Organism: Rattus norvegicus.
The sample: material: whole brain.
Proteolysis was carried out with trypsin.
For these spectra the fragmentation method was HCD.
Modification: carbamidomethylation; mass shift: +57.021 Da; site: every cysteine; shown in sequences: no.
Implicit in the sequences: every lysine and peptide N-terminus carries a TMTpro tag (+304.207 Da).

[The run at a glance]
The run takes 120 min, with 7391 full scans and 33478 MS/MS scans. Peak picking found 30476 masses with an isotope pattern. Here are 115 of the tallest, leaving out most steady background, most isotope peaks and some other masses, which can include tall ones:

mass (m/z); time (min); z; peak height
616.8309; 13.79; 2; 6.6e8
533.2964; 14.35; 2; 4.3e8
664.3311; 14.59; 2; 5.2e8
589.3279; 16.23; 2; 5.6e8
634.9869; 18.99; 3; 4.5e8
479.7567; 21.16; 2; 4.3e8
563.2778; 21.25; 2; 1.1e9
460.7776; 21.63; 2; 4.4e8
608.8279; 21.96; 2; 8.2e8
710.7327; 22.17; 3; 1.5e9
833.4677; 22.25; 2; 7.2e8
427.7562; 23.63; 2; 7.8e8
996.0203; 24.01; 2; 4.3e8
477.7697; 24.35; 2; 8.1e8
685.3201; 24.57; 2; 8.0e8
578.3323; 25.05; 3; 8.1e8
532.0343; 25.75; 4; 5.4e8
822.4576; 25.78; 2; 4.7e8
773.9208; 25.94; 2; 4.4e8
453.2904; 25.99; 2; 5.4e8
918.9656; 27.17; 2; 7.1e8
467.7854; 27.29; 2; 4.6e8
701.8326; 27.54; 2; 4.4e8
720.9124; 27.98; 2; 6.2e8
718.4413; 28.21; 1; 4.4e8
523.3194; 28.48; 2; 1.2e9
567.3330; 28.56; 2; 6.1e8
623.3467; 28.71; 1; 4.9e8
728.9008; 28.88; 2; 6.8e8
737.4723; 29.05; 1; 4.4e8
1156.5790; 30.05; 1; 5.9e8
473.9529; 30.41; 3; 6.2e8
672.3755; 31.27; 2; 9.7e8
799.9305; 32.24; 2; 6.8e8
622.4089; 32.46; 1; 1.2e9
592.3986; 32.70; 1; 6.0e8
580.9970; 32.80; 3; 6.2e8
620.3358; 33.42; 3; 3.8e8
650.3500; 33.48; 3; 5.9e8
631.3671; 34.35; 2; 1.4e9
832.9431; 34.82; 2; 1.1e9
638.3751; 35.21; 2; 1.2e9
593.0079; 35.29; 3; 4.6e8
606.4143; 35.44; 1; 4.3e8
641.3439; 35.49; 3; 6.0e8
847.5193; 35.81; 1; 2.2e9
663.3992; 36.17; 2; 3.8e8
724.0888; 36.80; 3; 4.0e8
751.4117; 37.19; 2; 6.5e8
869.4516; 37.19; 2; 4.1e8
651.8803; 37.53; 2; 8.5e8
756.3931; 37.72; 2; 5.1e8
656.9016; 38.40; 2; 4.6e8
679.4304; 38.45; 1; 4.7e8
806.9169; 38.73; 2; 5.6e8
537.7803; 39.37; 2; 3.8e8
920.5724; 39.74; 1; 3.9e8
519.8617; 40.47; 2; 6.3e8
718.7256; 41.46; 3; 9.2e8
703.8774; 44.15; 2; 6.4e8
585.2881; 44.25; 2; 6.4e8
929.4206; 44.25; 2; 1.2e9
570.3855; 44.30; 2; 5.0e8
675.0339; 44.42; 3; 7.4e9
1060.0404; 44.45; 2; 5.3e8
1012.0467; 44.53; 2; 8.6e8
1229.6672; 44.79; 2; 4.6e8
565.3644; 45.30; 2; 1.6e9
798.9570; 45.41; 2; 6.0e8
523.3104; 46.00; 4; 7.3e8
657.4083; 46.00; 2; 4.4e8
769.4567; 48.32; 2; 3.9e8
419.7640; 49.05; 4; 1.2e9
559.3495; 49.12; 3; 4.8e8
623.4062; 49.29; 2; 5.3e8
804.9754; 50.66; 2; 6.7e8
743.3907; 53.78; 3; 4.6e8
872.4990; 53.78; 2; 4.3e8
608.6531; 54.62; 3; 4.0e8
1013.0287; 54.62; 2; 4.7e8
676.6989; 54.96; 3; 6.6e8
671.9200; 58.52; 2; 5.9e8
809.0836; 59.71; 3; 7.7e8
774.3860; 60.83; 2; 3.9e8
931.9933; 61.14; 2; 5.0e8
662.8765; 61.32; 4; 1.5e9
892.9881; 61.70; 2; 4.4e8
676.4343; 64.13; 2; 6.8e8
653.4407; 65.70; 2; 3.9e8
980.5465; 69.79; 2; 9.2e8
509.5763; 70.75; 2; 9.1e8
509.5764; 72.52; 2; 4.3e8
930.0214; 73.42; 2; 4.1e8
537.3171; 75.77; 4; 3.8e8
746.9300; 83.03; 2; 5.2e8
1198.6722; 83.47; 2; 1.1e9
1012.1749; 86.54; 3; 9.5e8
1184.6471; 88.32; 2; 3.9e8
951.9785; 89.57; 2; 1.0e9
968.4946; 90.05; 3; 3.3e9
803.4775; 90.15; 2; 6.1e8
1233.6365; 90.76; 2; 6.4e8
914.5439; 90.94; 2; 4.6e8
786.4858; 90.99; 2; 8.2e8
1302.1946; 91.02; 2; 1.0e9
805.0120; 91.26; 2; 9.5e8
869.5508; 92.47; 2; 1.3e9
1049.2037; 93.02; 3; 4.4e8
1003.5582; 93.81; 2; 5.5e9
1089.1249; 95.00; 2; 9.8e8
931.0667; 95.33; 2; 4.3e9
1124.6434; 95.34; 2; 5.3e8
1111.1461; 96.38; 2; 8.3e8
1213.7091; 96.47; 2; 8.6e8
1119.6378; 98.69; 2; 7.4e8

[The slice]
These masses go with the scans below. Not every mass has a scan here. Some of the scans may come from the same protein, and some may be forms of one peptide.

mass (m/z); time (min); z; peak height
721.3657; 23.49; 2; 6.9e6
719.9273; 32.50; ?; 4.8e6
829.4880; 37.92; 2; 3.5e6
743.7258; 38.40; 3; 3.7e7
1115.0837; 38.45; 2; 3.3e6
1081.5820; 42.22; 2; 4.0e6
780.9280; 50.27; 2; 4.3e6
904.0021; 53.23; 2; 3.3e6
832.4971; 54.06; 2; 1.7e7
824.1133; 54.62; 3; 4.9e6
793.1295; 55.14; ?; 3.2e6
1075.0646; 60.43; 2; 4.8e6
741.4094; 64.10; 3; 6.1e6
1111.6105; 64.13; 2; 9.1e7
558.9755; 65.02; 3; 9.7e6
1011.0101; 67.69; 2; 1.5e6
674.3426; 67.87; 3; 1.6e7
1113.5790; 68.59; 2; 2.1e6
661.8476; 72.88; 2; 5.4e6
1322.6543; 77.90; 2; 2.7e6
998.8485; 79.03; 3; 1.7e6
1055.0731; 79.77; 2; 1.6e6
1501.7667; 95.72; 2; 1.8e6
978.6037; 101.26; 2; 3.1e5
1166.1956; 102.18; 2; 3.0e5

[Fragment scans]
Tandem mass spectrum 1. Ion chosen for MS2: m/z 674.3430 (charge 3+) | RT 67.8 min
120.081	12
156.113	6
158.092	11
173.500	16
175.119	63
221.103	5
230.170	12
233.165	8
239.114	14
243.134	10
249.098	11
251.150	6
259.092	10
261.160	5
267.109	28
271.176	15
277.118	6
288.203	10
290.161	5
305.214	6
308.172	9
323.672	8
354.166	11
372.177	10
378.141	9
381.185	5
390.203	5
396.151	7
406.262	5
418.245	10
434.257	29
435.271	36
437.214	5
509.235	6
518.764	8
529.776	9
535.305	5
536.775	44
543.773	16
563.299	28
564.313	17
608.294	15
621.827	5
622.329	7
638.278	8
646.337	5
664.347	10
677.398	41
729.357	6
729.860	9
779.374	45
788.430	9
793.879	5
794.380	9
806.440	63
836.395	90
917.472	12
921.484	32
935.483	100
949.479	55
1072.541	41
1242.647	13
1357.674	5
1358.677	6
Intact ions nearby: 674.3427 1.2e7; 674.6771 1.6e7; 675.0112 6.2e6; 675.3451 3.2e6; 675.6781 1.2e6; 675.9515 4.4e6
What it could be:
  EETDGLHEELEFIR, 99%
Protein: Microtubule-actin cross-linking factor 1 (Macf1, D3ZHV2)
Annotated peaks:
  120.081 immonium F
  158.092 y1-NH3
  175.119 y1
  233.165 int. FI-CO
  239.114 int. HE-CO
  243.134 int. EL
  249.098 int. HE-H2O
  251.150 int. LH
  259.092 int. EE
  261.160 int. FI
  267.109 int. HE
  271.176 y2-NH3
  277.118 int. EF
  288.203 y2
  305.214 intact tag
  308.172 int. GLH
  354.166 int. EEL-H2O
  372.177 int. EEL
  378.141 int. HEE-H2O
  390.203 int. LEF
  396.151 int. HEE
  406.262 a1
  418.245 y3-NH3
  434.257 b1
  435.271 y3
  437.214 int. GLHE
  509.235 int. LHEE
  535.305 a2
  536.775 y8(2+)
  543.773 b7(2+)
  563.299 b2
  564.313 y4
  608.294 b8(2+)
  621.827 y10(2+)
  646.337 b3-H2O
  664.347 b3
  677.398 y5
  729.357 b10(2+)
  729.860 y12(2+)
  779.374 b4
  788.430 y6-H2O
  793.879 b11(2+)
  794.380 y13(2+)
  806.440 y6
  836.395 b5
  917.472 y7-H2O
  921.484 a6
  935.483 y7
  949.479 b6
  1072.541 y8
  1242.647 y10
  1357.674 y11
  1358.677 y11 13C

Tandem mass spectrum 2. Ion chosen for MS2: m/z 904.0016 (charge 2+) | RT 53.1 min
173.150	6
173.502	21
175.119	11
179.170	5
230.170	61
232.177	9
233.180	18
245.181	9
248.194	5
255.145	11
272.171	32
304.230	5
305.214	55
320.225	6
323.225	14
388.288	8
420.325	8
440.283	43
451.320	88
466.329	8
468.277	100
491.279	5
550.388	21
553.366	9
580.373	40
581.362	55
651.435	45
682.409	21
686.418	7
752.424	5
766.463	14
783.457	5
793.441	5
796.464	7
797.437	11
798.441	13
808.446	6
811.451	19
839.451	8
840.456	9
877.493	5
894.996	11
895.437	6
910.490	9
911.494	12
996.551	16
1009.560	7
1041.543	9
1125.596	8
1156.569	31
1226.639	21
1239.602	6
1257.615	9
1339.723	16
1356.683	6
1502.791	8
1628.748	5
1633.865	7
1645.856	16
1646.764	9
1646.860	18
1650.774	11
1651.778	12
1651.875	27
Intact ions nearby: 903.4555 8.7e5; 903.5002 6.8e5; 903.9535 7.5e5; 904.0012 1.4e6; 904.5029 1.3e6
What it could be:
  YLTETEDTVK, 99%
Protein: Dedicator of cytokinesis 10 (Dock10, A0ABK0KZN9)
Annotated peaks:
  305.214 intact tag
  440.283 a1
  451.320 y1
  468.277 b1
  550.388 y2
  553.366 a2
  581.362 b2
  651.435 y3
  682.409 b3
  766.463 y4
  783.457 a4
  793.441 b4-H2O
  811.451 b4
  877.493 y5-H2O
  894.996 precursor-H2O(2+)
  996.551 y6
  1041.543 b6
  1125.596 y7
  1156.569 b7
  1226.639 y8
  1239.602 b8-H2O
  1257.615 b8
  1339.723 y9
  1356.683 b9

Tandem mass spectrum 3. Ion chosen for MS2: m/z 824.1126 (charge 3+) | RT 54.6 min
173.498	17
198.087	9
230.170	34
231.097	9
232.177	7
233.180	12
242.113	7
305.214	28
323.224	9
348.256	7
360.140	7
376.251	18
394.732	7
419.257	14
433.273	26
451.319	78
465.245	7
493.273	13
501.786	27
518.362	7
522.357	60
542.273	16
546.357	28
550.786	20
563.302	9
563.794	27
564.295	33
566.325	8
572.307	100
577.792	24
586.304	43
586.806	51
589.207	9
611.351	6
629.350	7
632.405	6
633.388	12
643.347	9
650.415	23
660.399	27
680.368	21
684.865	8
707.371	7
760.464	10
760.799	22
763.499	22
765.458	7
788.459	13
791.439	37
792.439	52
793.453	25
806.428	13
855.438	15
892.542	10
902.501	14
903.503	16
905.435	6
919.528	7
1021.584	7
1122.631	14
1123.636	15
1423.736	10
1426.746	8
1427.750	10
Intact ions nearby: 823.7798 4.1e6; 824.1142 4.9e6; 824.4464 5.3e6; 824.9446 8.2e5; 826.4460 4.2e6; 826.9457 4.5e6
What it could be:
  AGLNQNM[+15.9949]DAITEELQAK, 90%
Protein: Microtubule-actin cross-linking factor 1 (Macf1, D3ZHV2)
Annotated peaks:
  305.214 intact tag
  348.256 a1
  360.140 int. TEE
  376.251 b1
  433.273 b2
  451.319 y1
  518.362 a3
  522.357 y2
  546.357 b3
  632.405 y3-H2O
  633.388 y3-NH3
  650.415 y3
  660.399 b4
  760.464 a5
  763.499 y4
  788.459 b5
  892.542 y5
  902.501 b6
  1021.584 y6
  1122.631 y7
  1123.636 y7 13C

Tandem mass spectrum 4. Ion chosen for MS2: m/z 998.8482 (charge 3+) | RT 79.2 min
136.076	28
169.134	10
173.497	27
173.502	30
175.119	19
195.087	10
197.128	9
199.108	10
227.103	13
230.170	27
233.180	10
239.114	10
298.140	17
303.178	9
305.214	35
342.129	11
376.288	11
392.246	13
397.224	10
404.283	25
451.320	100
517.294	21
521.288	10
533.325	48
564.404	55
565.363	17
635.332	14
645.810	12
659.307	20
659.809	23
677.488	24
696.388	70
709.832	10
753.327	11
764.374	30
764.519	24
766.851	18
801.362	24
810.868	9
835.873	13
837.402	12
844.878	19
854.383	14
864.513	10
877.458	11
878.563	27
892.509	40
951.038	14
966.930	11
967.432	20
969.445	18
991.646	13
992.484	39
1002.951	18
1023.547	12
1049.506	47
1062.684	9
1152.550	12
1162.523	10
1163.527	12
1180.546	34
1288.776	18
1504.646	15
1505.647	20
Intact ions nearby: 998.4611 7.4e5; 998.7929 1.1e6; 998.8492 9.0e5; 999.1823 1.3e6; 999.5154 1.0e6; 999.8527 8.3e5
What it could be:
  SENELDGMHTGGSSPEALNSLLK, 99%
Protein: Microtubule-actin cross-linking factor 1 (Macf1, D3ZHV2)
Annotated peaks:
  199.108 int. PE-CO
  227.103 int. PE
  239.114 int. HT
  298.140 int. PEA
  305.214 intact tag
  392.246 b1
  451.320 y1
  521.288 b2
  564.404 y2
  635.332 b3
  659.307 b9(2+)
  659.809 b9(2+) 13C
  677.488 y3
  709.832 b10(2+)
  764.374 b4
  764.519 y4
  766.851 b12(2+)
  801.362 b13-H2O(2+)
  844.878 b14-H2O(2+)
  877.458 b5
  878.563 y5
  966.930 b16(2+)
  967.432 b16(2+) 13C
  991.646 y6
  992.484 b6
  1049.506 b7
  1062.684 y7
  1152.550 a8
  1163.527 b8-NH3
  1180.546 b8
  1288.776 y9

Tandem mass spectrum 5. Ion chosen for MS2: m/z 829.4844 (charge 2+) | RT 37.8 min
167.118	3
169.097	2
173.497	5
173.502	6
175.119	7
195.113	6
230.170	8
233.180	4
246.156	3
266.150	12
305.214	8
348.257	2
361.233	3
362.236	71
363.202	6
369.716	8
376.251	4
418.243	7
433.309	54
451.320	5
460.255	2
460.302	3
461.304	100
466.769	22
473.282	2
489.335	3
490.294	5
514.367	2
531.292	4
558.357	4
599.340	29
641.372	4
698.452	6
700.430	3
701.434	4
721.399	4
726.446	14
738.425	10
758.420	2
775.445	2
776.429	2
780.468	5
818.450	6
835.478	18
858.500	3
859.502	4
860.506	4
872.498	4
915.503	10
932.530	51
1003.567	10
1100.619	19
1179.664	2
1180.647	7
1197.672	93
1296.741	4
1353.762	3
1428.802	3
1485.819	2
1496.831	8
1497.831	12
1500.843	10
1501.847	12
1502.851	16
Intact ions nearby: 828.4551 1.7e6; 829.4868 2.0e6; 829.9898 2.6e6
What it could be:
  GVPPAPPPPAAVQR, 99%
Protein: Potassium/sodium hyperpolarization-activated cyclic nucleotide-gated channel 1 (Hcn1, Q9JKB0)
Annotated peaks:
  167.118 int. PP-CO
  169.097 int. PA
  175.119 y1
  195.113 int. PP
  266.150 int. PPA
  305.214 intact tag
  362.236 b1
  363.202 int. PPAP
  369.716 y7(2+)
  418.243 y8(2+)
  433.309 a2
  460.255 int. PPAPP
  461.304 b2
  466.769 y9(2+)
  473.282 y4
  531.292 int. PPPPAA
  558.357 b3
  599.340 y12(2+)
  641.372 y6
  698.452 a5
  721.399 y7-NH3
  726.446 b5
  738.425 y7
  818.450 y8-NH3
  835.478 y8
  915.503 y9-NH3
  932.530 y9
  1003.567 y10
  1100.619 y11
  1180.647 y12-NH3
  1197.672 y12
  1296.741 y13

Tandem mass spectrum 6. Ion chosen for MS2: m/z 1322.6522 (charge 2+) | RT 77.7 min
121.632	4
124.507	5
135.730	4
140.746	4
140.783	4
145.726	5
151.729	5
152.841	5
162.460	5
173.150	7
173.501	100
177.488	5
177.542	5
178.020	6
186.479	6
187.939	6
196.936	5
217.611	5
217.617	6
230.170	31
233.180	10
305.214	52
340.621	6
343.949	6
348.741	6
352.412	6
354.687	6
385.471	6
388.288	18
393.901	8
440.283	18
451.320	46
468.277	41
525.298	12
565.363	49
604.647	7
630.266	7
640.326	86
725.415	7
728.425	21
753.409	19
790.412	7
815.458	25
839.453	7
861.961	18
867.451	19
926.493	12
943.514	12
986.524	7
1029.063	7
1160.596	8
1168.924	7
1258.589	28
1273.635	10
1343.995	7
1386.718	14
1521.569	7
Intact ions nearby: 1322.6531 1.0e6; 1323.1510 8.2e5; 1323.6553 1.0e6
What it could be:
  YGDINFEDLNSEQSYNK, 99%
Protein: Retinol dehydrogenase 14 (Rdh14, A6HAN7)
Annotated peaks:
  305.214 intact tag
  440.283 a1
  451.320 y1
  468.277 b1
  525.298 b2
  565.363 y2
  640.326 b3
  725.415 a4
  728.425 y3
  753.409 b4
  815.458 y4
  839.453 a5
  867.451 b5
  926.493 y5-NH3
  943.514 y5
  1258.589 b8
  1273.635 y8
  1386.718 y9

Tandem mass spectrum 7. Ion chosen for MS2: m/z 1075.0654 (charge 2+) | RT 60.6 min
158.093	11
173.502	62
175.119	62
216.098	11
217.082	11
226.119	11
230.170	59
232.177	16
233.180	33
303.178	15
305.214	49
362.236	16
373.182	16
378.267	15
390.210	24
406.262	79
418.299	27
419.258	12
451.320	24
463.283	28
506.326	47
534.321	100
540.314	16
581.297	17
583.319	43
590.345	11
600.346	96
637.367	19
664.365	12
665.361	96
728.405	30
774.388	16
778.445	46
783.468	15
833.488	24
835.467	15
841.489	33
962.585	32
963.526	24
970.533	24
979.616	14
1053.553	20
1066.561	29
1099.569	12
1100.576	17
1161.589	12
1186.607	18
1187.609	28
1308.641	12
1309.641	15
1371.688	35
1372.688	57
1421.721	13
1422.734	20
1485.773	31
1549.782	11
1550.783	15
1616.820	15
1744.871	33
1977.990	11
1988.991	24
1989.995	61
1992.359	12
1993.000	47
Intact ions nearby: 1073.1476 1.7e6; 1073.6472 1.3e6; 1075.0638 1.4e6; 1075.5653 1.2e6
What it could be:
  TGAMLGQSEELQPLSQR, 99%
Protein: Epsin 2 (Epn2, F1LQ45)
Annotated peaks:
  158.093 y1-NH3
  175.119 y1
  216.098 int. QS
  217.082 int. SE
  226.119 int. QP
  303.178 y2
  305.214 intact tag
  373.182 y3-NH3
  378.267 a1
  390.210 y3
  406.262 b1
  463.283 b2
  506.326 a3
  534.321 b3
  583.319 y5-NH3
  600.346 y5
  637.367 a4
  665.361 b4
  728.405 y6
  778.445 b5
  835.467 b6
  841.489 y7
  963.526 b7
  970.533 y8
  1066.561 precursor-NH3(2+)
  1099.569 y9
  1161.589 b9-H2O
  1186.607 y10
  1308.641 b10
  1309.641 b10 13C
  1371.688 y12
  1372.688 y12 13C
  1421.721 b11
  1422.734 b11 13C
  1549.782 b12
  1550.783 b12 13C

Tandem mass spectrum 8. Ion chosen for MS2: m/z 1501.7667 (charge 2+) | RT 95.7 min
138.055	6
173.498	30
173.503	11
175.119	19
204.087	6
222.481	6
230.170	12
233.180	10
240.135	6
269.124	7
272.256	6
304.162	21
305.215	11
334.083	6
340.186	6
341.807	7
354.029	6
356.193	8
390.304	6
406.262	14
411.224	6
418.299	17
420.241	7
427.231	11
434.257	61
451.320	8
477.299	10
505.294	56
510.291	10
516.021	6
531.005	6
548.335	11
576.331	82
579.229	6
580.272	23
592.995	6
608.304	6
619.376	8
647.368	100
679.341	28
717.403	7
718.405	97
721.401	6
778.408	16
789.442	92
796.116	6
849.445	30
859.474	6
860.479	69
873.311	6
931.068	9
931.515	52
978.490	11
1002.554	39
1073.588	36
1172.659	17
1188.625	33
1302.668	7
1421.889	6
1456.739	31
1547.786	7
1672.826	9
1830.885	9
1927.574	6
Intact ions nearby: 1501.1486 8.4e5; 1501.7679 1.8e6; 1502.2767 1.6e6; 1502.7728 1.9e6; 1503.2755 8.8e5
What it could be:
  EAAAAAAAAAVASSEPGNPLEAVVFEER, 99%
Protein: Tyrosine 3-monooxygenase (Th, P04177)
Annotated peaks:
  175.119 y1
  269.124 int. PGN
  304.162 y2
  305.215 intact tag
  340.186 int. PLE
  406.262 a1
  411.224 int. PLEA
  434.257 b1
  477.299 a2
  505.294 b2
  510.291 int. PLEAV
  548.335 a3
  576.331 b3
  580.272 y4
  608.304 int. PGNPLE
  619.376 a4
  647.368 b4
  679.341 y5
  718.405 b5
  778.408 y6
  789.442 b6
  849.445 y7
  860.479 b7
  931.515 b8
  978.490 y8
  1002.554 b9
  1073.588 b10
  1172.659 b11
  1188.625 y10
  1302.668 y11
  1456.739 y13
  1672.826 y15
  1830.885 y17

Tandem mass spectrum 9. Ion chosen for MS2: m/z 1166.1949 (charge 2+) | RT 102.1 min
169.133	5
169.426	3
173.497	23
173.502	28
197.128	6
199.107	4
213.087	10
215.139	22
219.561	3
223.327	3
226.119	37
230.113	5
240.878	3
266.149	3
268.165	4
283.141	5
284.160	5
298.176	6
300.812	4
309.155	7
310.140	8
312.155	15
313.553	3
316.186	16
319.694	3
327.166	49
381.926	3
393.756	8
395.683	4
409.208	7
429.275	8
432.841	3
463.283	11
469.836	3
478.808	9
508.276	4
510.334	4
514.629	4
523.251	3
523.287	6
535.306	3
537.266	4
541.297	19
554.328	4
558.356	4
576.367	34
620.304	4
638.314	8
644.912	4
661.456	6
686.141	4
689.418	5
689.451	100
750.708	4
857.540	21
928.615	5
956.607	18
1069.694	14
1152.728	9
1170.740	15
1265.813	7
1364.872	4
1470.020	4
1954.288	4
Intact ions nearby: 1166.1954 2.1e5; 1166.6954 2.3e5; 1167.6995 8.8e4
What it could be:
  GTLLPAVLTLPVPDVPQTPV, 98%
Protein: RCG31274 (Klhdc7a, A6ITN4)
Annotated peaks:
  197.128 y2-H2O
  199.107 int. TP
  213.087 int. PD
  215.139 y2
  226.119 int. PQ
  230.113 int. QT
  268.165 int. PAV
  298.176 y3-H2O
  309.155 int. PQT-H2O
  312.155 int. VPD
  316.186 y3
  327.166 int. PQT
  409.208 int. PVPD
  463.283 b2
  508.276 int. PVPDV
  523.287 y5-H2O
  537.266 int. PDVPQ
  541.297 y5
  558.356 b3-H2O
  576.367 b3
  638.314 int. PDVPQT
  661.456 a4
  689.451 b4
  857.540 b6
  928.615 a7
  956.607 b7
  1069.694 b8
  1152.728 b9-H2O
  1170.740 b9
  1265.813 b10-H2O

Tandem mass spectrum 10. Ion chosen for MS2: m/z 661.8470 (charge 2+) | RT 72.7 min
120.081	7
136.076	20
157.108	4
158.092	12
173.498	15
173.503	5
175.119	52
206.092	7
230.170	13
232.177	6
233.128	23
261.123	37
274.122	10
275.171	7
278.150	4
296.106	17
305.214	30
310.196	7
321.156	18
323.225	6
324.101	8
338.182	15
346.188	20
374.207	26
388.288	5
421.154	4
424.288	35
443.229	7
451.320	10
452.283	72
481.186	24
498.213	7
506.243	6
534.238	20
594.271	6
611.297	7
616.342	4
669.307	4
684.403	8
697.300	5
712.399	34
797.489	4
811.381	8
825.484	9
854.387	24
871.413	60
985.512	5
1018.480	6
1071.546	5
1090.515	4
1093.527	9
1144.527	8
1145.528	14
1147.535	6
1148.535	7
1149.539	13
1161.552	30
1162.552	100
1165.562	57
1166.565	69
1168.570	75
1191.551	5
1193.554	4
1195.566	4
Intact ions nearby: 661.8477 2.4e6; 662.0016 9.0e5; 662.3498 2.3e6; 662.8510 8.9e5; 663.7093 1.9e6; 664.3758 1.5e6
What it could be:
  FPYLCYR, 99%
Protein: Sodium- and chloride-dependent glycine transporter 1 (Slc6a9, P28572)
Annotated peaks:
  120.081 immonium F
  136.076 immonium Y
  157.108 y1-H2O
  158.092 y1-NH3
  175.119 y1
  305.214 intact tag
  321.156 y2-NH3
  338.182 y2
  374.207 int. PYL
  424.288 a1
  452.283 b1
  481.186 y3-NH3
  498.213 y3
  534.238 int. PYLC
  594.271 y4-NH3
  611.297 y4
  684.403 a3
  697.300 int. PYLCY
  712.399 b3
  797.489 a4
  825.484 b4
  854.387 y6-NH3
  871.413 y6
  985.512 b5

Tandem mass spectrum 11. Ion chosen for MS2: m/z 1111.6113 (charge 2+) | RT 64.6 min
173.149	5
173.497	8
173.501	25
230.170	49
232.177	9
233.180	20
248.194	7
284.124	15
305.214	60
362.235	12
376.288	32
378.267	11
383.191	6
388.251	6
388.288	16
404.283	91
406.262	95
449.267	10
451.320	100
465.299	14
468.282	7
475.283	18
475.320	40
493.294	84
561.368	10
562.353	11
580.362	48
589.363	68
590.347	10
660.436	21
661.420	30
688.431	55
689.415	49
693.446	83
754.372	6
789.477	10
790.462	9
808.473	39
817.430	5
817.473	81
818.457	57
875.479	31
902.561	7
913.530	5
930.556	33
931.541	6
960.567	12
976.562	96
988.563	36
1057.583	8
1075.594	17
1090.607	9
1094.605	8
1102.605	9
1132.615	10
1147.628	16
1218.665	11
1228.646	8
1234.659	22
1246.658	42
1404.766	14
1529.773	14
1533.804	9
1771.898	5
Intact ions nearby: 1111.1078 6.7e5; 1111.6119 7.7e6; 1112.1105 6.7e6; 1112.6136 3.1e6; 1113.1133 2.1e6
What it could be:
  TSPVEGLSGNPADLEK, 99%
Protein: Plasma membrane calcium-transporting ATPase 4 (Atp2b4, Q64542)
Annotated peaks:
  284.124 int. PAD
  305.214 intact tag
  378.267 a1
  383.191 int. PVEG
  406.262 b1
  451.320 y1
  465.299 a2
  475.283 b2-H2O
  493.294 b2
  562.353 a3
  580.362 y2
  590.347 b3
  661.420 a4
  689.415 b4
  693.446 y3
  790.462 y4-H2O
  808.473 y4
  818.457 b5
  875.479 b6
  960.567 a7
  976.562 y6
  988.563 b7
  1057.583 b8-H2O
  1075.594 b8
  1090.607 y7
  1102.605 precursor-H2O(2+)
  1132.615 b9
  1147.628 y8
  1218.665 a10
  1228.646 b10-H2O
  1234.659 y9
  1246.658 b10
  1404.766 y11
  1529.773 b13
  1533.804 y12
  1771.898 b15

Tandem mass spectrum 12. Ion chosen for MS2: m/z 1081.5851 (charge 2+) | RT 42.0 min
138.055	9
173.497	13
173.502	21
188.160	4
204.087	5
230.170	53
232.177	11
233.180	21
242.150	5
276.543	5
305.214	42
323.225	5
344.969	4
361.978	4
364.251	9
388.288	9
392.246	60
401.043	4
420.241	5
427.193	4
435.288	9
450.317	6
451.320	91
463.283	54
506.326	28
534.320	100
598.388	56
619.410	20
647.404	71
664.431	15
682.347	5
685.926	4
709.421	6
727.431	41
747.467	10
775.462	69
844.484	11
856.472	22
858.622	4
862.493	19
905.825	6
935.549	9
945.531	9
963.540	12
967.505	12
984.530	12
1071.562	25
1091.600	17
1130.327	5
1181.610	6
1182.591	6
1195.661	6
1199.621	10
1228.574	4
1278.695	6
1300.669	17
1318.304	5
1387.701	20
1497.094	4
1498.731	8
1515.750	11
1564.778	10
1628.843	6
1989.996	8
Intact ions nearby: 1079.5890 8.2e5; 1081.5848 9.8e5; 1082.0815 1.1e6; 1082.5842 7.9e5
What it could be:
  SAALQSTQSQEEFK, 99%
Protein: Axin interactor, dorsalization-associated protein (Aida, B1WBV1)
Annotated peaks:
  242.150 int. LQ
  305.214 intact tag
  364.251 a1
  392.246 b1
  435.288 a2
  451.320 y1
  463.283 b2
  506.326 a3
  534.320 b3
  598.388 y2
  619.410 a4
  647.404 b4
  709.421 y3-H2O
  727.431 y3
  747.467 a5
  775.462 b5
  844.484 b6-H2O
  856.472 y4
  862.493 b6
  935.549 a7
  945.531 b7-H2O
  963.540 b7
  967.505 y5-NH3
  984.530 y5
  1071.562 y6
  1091.600 b8
  1181.610 y7-H2O
  1182.591 y7-NH3
  1199.621 y7
  1300.669 y8
  1387.701 y9
  1498.731 y10-NH3
  1515.750 y10
  1564.778 b12
  1628.843 y11

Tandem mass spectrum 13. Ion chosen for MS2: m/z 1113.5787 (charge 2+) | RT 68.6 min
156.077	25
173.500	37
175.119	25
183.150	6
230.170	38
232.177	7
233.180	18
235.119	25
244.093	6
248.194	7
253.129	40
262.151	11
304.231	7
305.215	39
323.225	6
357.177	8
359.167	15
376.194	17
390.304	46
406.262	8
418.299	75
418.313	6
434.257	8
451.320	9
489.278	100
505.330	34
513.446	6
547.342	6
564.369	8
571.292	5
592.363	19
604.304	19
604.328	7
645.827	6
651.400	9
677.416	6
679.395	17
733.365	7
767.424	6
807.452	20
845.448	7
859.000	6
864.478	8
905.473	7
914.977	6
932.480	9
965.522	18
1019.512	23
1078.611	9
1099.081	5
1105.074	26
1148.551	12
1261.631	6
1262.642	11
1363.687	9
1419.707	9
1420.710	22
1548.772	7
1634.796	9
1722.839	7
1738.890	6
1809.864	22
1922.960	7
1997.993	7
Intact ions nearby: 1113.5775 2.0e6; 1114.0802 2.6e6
What it could be:
  LSSSQGTIESSLQDINSR, 99%
Protein: Serine/threonine-protein kinase TBK1 (Tbk1, D4A7D3)
Annotated peaks:
  175.119 y1
  244.093 int. QD
  262.151 y2
  305.215 intact tag
  357.177 int. LQD
  359.167 y3-NH3
  376.194 y3
  390.304 a1
  418.299 b1
  489.278 y4
  505.330 b2
  564.369 a3
  592.363 b3
  604.304 y5
  651.400 a4
  679.395 b4
  807.452 b5
  845.448 y7
  864.478 b6
  932.480 y8
  965.522 b7
  1019.512 y9
  1078.611 b8
  1105.074 precursor-NH3(2+)
  1148.551 y10
  1261.631 y11
  1419.707 y13
  1634.796 y15

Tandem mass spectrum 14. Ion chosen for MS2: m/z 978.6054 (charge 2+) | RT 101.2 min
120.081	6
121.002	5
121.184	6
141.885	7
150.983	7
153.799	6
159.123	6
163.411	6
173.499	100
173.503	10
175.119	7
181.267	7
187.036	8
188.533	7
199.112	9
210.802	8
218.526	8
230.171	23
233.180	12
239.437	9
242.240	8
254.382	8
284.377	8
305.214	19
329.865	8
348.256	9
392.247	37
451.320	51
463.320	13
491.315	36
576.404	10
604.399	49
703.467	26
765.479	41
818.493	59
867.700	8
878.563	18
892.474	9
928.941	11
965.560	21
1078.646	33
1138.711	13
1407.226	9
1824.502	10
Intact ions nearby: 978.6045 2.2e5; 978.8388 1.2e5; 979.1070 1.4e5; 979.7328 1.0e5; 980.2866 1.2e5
What it could be:
  SVLVDFLIGSGLK, 99%
Protein: Inositol-3-phosphate synthase 1 (Isyna1, Q6AYK3)
Annotated peaks:
  120.081 immonium F
  305.214 intact tag
  392.247 b1
  451.320 y1
  463.320 a2
  491.315 b2
  576.404 a3
  604.399 b3
  703.467 b4
  765.479 y5
  818.493 b5
  878.563 y6
  965.560 b6
  1078.646 b7
  1138.711 y8

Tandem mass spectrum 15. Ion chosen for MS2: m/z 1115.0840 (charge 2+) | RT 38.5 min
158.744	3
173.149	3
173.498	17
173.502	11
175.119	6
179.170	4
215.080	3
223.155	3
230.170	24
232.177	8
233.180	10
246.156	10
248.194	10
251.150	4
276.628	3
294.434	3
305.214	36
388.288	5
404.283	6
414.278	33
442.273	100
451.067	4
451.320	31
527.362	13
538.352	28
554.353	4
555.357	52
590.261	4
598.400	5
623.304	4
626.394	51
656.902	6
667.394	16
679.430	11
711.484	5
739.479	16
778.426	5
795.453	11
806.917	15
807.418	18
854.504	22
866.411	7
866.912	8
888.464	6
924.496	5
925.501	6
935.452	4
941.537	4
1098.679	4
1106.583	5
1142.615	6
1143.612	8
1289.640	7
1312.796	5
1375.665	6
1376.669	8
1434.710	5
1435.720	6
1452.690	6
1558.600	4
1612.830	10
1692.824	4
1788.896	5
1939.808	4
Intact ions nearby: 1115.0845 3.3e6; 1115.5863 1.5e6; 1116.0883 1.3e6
What it could be:
  HLAIDSSNYEQESK, 99%
Protein: Metabotropic glutamate receptor 3 (Grm3, P31422)
Annotated peaks:
  305.214 intact tag
  414.278 a1
  442.273 b1
  451.320 y1
  527.362 a2
  538.352 y2
  555.357 b2
  598.400 a3
  626.394 b3
  667.394 y3
  711.484 a4
  739.479 b4
  778.426 y4-NH3
  795.453 y4
  854.504 b5
  924.496 y5
  941.537 b6
  1142.615 b8
  1375.665 y9
  1376.669 y9 13C
  1434.710 b10
  1435.720 b10 13C

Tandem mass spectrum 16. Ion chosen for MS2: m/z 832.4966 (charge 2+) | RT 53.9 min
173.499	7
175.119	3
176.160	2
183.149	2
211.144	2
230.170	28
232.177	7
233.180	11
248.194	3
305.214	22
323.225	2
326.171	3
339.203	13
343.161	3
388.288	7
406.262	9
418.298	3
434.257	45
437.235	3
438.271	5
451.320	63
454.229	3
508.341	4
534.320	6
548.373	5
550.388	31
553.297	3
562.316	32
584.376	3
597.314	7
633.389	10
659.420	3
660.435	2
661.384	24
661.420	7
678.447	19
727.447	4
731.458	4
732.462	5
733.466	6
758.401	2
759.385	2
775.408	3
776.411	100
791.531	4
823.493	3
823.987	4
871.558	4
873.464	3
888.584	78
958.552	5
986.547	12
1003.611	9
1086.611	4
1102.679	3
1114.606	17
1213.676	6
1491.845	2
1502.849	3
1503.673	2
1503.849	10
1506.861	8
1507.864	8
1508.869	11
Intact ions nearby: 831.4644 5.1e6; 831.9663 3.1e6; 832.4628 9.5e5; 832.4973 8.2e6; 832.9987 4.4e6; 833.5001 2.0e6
What it could be:
  EQVDPLQVK, 99%
Protein: Microtubule-actin cross-linking factor 1 (Macf1, D3ZHV2)
Annotated peaks:
  183.149 int. PL-CO
  211.144 int. PL
  305.214 intact tag
  326.171 int. DPL
  339.203 int. PLQ
  343.161 int. QVD
  406.262 a1
  434.257 b1
  438.271 int. PLQV
  451.320 y1
  454.229 int. DPLQ
  534.320 a2
  550.388 y2
  562.316 b2
  633.389 a3
  660.435 y3-H2O
  661.384 b3
  661.420 y3-NH3
  678.447 y3
  758.401 b4-H2O
  759.385 b4-NH3
  776.411 b4
  791.531 y4
  823.493 precursor-H2O(2+)
  823.987 precursor-NH3(2+)
  871.558 y5-NH3
  873.464 b5
  888.584 y5
  958.552 a6
  986.547 b6
  1003.611 y6
  1086.611 a7
  1102.679 y7
  1114.606 b7
  1213.676 b8

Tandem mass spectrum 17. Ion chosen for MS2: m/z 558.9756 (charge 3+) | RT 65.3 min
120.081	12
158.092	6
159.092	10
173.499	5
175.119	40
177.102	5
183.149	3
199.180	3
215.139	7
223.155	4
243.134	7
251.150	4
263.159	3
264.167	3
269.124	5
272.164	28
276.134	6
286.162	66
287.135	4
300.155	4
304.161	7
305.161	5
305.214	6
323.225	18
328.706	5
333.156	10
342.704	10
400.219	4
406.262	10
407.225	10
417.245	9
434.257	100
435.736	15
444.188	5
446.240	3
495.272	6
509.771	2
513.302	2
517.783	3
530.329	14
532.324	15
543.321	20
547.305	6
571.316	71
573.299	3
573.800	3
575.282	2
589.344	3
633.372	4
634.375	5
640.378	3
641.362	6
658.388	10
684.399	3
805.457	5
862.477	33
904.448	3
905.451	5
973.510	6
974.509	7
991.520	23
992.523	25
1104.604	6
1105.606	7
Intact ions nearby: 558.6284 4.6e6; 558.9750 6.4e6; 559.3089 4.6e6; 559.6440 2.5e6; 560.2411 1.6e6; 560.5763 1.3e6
What it could be:
  EHLEGFQLLER, 99%
Protein: Tyrosine 3-monooxygenase (Th, P04177)
Annotated peaks:
  120.081 immonium F
  158.092 y1-NH3
  175.119 y1
  215.139 int. LE-CO
  223.155 int. HL-CO
  243.134 int. LE
  251.150 int. HL
  276.134 int. FQ
  286.162 b2(2+)
  287.135 y2-NH3
  300.155 int. LEG
  304.161 y2
  305.214 intact tag
  333.156 int. GFQ
  342.704 b3(2+)
  400.219 y3-NH3
  406.262 a1
  407.225 b4(2+)
  417.245 y3
  434.257 b1
  435.736 b5(2+)
  446.240 int. GFQL
  513.302 y4-NH3
  530.329 y4
  543.321 a2
  571.316 b2
  573.299 b7(2+)
  573.800 b7(2+) 13C
  640.378 y5-H2O
  641.362 y5-NH3
  658.388 y5
  684.399 b3
  805.457 y6
  862.477 y7
  973.510 y8-H2O
  974.509 y8-H2O 13C
  991.520 y8
  992.523 y8 13C
  1104.604 y9
  1105.606 y9 13C

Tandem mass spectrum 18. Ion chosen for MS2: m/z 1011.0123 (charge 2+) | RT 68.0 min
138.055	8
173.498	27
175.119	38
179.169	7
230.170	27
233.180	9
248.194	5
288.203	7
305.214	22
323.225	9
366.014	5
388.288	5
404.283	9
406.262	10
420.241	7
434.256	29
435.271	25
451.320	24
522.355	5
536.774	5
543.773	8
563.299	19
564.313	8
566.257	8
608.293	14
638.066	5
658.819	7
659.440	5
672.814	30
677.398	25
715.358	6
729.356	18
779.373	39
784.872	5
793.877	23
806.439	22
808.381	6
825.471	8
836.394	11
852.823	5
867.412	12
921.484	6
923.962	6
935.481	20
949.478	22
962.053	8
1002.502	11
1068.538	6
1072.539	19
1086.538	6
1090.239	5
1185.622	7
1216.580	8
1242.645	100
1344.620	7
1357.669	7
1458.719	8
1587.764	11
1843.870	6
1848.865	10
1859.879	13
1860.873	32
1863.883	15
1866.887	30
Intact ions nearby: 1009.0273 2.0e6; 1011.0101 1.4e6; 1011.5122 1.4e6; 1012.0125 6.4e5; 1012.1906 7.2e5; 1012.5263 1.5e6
Same neutral mass as scan 1, in a different charge state and at about the same time. Recurring here: that scan's y4, y5, y6, y7, y8, y8(2+), y10 and y11.
What it could be:
  EETDGLHEELEFIR, 99%
Protein: Microtubule-actin cross-linking factor 1 (Macf1, D3ZHV2)
Annotated peaks:
  175.119 y1
  288.203 y2
  305.214 intact tag
  406.262 a1
  434.256 b1
  435.271 y3
  536.774 y8(2+)
  543.773 b7(2+)
  563.299 b2
  564.313 y4
  608.293 b8(2+)
  672.814 b9(2+)
  677.398 y5
  729.356 b10(2+)
  779.373 b4
  784.872 b11-H2O(2+)
  793.877 b11(2+)
  806.439 y6
  836.394 b5
  867.412 b12(2+)
  921.484 a6
  923.962 b13(2+)
  935.481 y7
  949.478 b6
  1002.502 precursor-NH3(2+)
  1072.539 y8
  1086.538 b7
  1185.622 y9
  1242.645 y10
  1344.620 b9
  1357.669 y11
  1458.719 y12
  1587.764 y13

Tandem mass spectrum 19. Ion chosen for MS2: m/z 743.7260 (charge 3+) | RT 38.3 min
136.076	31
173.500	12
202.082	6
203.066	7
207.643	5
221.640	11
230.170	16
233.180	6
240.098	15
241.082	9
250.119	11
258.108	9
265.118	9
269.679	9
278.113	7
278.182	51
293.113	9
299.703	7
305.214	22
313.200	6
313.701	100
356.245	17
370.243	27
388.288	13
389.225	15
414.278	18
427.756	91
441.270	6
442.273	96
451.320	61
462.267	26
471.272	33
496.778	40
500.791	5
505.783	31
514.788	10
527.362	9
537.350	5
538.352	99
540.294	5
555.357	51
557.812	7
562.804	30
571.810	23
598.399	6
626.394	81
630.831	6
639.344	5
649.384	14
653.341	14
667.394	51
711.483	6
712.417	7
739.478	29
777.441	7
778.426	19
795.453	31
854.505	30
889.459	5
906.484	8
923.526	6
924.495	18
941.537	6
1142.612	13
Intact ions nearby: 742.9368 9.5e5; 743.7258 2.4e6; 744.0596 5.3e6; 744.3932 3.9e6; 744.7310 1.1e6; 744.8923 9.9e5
The same neutral mass as scan 15, in a different charge state and at about the same time. Recurring here: scan 15's b5, b6, b8, y1, y2, y3, y4 and y5.
What it could be:
  HLAIDSSNYEQESK, 99%
Protein: Metabotropic glutamate receptor 3 (Grm3, P31422)
Annotated peaks:
  136.076 immonium Y
  202.082 int. SN
  203.066 int. DS
  221.640 b1(2+)
  240.098 int. EQ-H2O
  250.119 int. NY-CO
  258.108 int. EQ
  265.118 int. YE-CO
  269.679 y2(2+)
  278.113 int. NY
  278.182 b2(2+)
  293.113 int. YE
  305.214 intact tag
  313.701 b3(2+)
  370.243 b4(2+)
  389.225 y4-H2O(2+)
  414.278 a1
  427.756 b5(2+)
  442.273 b1
  451.320 y1
  462.267 b6-H2O(2+)
  471.272 b6(2+)
  505.783 b7-H2O(2+)
  514.788 b7(2+)
  527.362 a2
  537.350 b2-H2O
  538.352 y2
  555.357 b2
  562.804 b8-H2O(2+)
  571.810 b8(2+)
  598.399 a3
  626.394 b3
  649.384 y3-H2O
  653.341 b9(2+)
  667.394 y3
  711.483 a4
  739.478 b4
  777.441 y4-H2O
  778.426 y4-NH3
  795.453 y4
  854.505 b5
  906.484 y5-H2O
  923.526 b6-H2O
  924.495 y5
  941.537 b6
  1142.612 b8

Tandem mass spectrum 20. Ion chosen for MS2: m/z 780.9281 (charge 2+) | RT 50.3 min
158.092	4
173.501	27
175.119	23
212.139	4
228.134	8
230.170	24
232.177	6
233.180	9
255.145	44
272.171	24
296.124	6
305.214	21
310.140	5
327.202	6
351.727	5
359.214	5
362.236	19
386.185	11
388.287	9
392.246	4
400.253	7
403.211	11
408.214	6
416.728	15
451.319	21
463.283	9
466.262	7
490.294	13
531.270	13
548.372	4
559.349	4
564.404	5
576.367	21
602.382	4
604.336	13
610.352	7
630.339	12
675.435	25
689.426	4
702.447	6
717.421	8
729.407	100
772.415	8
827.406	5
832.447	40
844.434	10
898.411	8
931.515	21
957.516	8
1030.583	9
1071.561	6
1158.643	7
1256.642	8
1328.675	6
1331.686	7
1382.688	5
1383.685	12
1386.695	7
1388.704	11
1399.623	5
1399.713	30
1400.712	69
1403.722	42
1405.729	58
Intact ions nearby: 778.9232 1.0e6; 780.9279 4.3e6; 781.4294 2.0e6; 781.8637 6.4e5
What it could be:
  GQNLDVVQMPR, 99%
Protein: Plexin-B1 (Plxnb1, D3ZDX5)
Annotated peaks:
  158.092 y1-NH3
  175.119 y1
  228.134 int. NL
  255.145 y2-NH3
  272.171 y2
  305.214 intact tag
  327.202 int. VVQ
  362.236 b1
  386.185 y3-NH3
  403.211 y3
  490.294 b2
  531.270 y4
  604.336 b3
  630.339 y5
  689.426 a4
  717.421 b4
  729.407 y6
  772.415 precursor-NH3(2+)
  827.406 y7-NH3
  832.447 b5
  844.434 y7
  931.515 b6
  957.516 y8
  1030.583 b7
  1071.561 y9
  1158.643 b8

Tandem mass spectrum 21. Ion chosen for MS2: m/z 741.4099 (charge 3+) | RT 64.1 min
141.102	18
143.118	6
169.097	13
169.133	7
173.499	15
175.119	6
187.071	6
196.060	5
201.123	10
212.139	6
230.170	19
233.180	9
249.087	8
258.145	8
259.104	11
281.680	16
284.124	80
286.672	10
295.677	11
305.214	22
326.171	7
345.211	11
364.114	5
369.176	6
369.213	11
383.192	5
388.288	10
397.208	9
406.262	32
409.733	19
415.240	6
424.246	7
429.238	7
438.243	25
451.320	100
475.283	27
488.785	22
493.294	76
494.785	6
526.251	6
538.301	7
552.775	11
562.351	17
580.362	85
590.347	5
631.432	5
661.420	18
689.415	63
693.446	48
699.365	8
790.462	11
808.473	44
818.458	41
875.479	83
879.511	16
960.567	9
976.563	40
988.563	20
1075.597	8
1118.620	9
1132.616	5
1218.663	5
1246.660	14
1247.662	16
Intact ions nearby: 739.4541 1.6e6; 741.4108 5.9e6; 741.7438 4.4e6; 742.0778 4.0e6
The same neutral mass as scan 11, in a different charge state and at about the same time. The peaks in common include that scan's b8, b9, b10, y1, y2, y3, y4 and y6.
What it could be:
  TSPVEGLSGNPADLEK, 99%
Protein: Plasma membrane calcium-transporting ATPase 4 (Atp2b4, Q64542)
Annotated peaks:
  141.102 int. PA-CO
  169.097 int. PA
  187.071 int. EG
  201.123 int. LS
  258.145 int. GLS
  259.104 int. SGN
  281.680 y2-H2O(2+)
  284.124 int. PAD
  305.214 intact tag
  326.171 int. PVE
  383.192 int. PVEG
  397.208 int. PADL
  406.262 b1
  451.320 y1
  475.283 b2-H2O
  488.785 y6(2+)
  493.294 b2
  526.251 int. PADLE
  562.351 a3
  580.362 y2
  590.347 b3
  661.420 a4
  689.415 b4
  693.446 y3
  790.462 y4-H2O
  808.473 y4
  818.458 b5
  875.479 b6
  879.511 y5
  960.567 a7
  976.563 y6
  988.563 b7
  1075.597 b8
  1132.616 b9
  1218.663 a10
  1246.660 b10
  1247.662 b10 13C

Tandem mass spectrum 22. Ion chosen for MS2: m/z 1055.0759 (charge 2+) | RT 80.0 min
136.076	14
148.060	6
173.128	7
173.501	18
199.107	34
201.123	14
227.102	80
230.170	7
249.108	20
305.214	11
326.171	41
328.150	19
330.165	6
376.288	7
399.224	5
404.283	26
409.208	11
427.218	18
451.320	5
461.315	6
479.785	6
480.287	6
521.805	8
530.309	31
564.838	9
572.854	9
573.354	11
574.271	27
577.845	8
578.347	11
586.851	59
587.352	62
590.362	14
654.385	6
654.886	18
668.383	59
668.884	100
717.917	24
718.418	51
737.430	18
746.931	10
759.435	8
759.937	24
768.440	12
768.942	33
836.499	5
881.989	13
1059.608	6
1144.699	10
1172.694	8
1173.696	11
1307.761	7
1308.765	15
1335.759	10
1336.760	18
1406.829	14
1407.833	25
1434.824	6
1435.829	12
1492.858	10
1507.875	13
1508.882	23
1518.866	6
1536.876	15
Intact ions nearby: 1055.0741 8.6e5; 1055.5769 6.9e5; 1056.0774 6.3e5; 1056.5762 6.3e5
What it could be:
  RGPETLTLYVTPEVTE, 99%
Protein: Serine protease HTRA2, mitochondrial (Htra2, F7FLZ6)
Annotated peaks:
  136.076 immonium Y
  148.060 y1
  249.108 y2
  305.214 intact tag
  326.171 int. PEV
  328.150 int. PET
  330.165 y3-H2O
  427.218 int. VTPE
  461.315 b1
  574.271 y5
  577.845 b8-H2O(2+)
  578.347 b8-H2O(2+) 13C
  586.851 b8(2+)
  587.352 b8(2+) 13C
  668.383 b9(2+)
  717.917 b10(2+)
  759.435 b11-H2O(2+)
  768.440 b11(2+)
  1059.608 b7
  1144.699 a8
  1172.694 b8
  1173.696 b8 13C
  1307.761 a9
  1335.759 b9
  1406.829 a10
  1434.824 b10

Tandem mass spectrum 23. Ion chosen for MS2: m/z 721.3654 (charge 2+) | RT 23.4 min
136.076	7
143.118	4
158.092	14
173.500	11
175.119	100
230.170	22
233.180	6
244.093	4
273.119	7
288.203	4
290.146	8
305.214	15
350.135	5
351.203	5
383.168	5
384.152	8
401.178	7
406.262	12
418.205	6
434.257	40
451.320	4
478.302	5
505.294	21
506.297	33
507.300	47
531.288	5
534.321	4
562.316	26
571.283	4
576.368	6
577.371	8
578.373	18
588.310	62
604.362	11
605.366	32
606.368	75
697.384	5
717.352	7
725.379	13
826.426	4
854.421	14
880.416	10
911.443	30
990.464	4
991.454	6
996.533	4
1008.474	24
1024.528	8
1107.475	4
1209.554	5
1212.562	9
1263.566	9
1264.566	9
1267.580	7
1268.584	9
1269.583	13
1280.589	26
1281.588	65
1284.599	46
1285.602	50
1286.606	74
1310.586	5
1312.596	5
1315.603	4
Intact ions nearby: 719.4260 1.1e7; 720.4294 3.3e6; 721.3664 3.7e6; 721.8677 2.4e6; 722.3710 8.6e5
What it could be:
  EQYEGLQDR, 99%
Protein: Microtubule-actin cross-linking factor 1 (Macf1, D3ZHV2)
Annotated peaks:
  136.076 immonium Y
  158.092 y1-NH3
  175.119 y1
  273.119 y2-NH3
  290.146 y2
  305.214 intact tag
  350.135 int. YEG
  401.178 y3-NH3
  406.262 a1
  418.205 y3
  434.257 b1
  531.288 y4
  534.321 a2
  562.316 b2
  571.283 y5-NH3
  588.310 y5
  697.384 a3
  717.352 y6
  725.379 b3
  826.426 a4
  854.421 b4
  880.416 y7
  911.443 b5
  990.464 y8-H2O
  991.454 y8-NH3
  996.533 a6
  1008.474 y8
  1024.528 b6

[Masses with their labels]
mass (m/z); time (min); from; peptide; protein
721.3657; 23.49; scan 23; EQYEGLQDR; Macf1
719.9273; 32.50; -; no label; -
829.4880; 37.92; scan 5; GVPPAPPPPAAVQR; Hcn1
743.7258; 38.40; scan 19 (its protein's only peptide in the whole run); HLAIDSSNYEQESK; Grm3 (rests on one peptide)
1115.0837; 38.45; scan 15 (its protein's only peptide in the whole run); HLAIDSSNYEQESK; Grm3 (rests on one peptide)
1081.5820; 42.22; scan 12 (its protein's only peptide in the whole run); SAALQSTQSQEEFK; Aida (rests on one peptide)
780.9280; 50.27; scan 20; GQNLDVVQMPR; Plxnb1
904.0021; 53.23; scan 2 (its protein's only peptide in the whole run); YLTETEDTVK; Dock10 (rests on one peptide)
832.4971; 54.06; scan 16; EQVDPLQVK; Macf1
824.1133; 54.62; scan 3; AGLNQNM[+15.9949]DAITEELQAK; Macf1
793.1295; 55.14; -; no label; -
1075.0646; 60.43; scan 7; TGAMLGQSEELQPLSQR; Epn2
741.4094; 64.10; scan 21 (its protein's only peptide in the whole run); TSPVEGLSGNPADLEK; Atp2b4 (rests on one peptide)
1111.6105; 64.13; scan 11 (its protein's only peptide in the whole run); TSPVEGLSGNPADLEK; Atp2b4 (rests on one peptide)
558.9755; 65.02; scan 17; EHLEGFQLLER; Th
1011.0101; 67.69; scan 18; EETDGLHEELEFIR; Macf1
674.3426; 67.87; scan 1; EETDGLHEELEFIR; Macf1
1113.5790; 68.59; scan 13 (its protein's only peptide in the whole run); LSSSQGTIESSLQDINSR; Tbk1 (rests on one peptide)
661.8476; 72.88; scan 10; FPYLCYR; Slc6a9
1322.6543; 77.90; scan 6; YGDINFEDLNSEQSYNK; Rdh14
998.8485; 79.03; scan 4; SENELDGMHTGGSSPEALNSLLK; Macf1
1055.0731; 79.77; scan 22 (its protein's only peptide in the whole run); RGPETLTLYVTPEVTE; Htra2 (rests on one peptide)
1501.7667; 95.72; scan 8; EAAAAAAAAAVASSEPGNPLEAVVFEER; Th
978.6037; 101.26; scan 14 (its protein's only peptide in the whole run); SVLVDFLIGSGLK; Isyna1 (rests on one peptide)
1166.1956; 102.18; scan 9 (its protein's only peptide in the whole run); GTLLPAVLTLPVPDVPQTPV; Klhdc7a (rests on one peptide)

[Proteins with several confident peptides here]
- Scans 1, 3, 4, 16, 18 and 23: 5 peptides of Microtubule-actin cross-linking factor 1 (Macf1, D3ZHV2). These scans cover residues 1641-1649, 1834-1856, 2923-2939, 3215-3223 and 4094-4107 of its 5430 residues.
- Scans 8 and 17: 2 peptides of Tyrosine 3-monooxygenase (Th, P04177). These scans cover residues 50-77 and 251-261 of its 498 residues.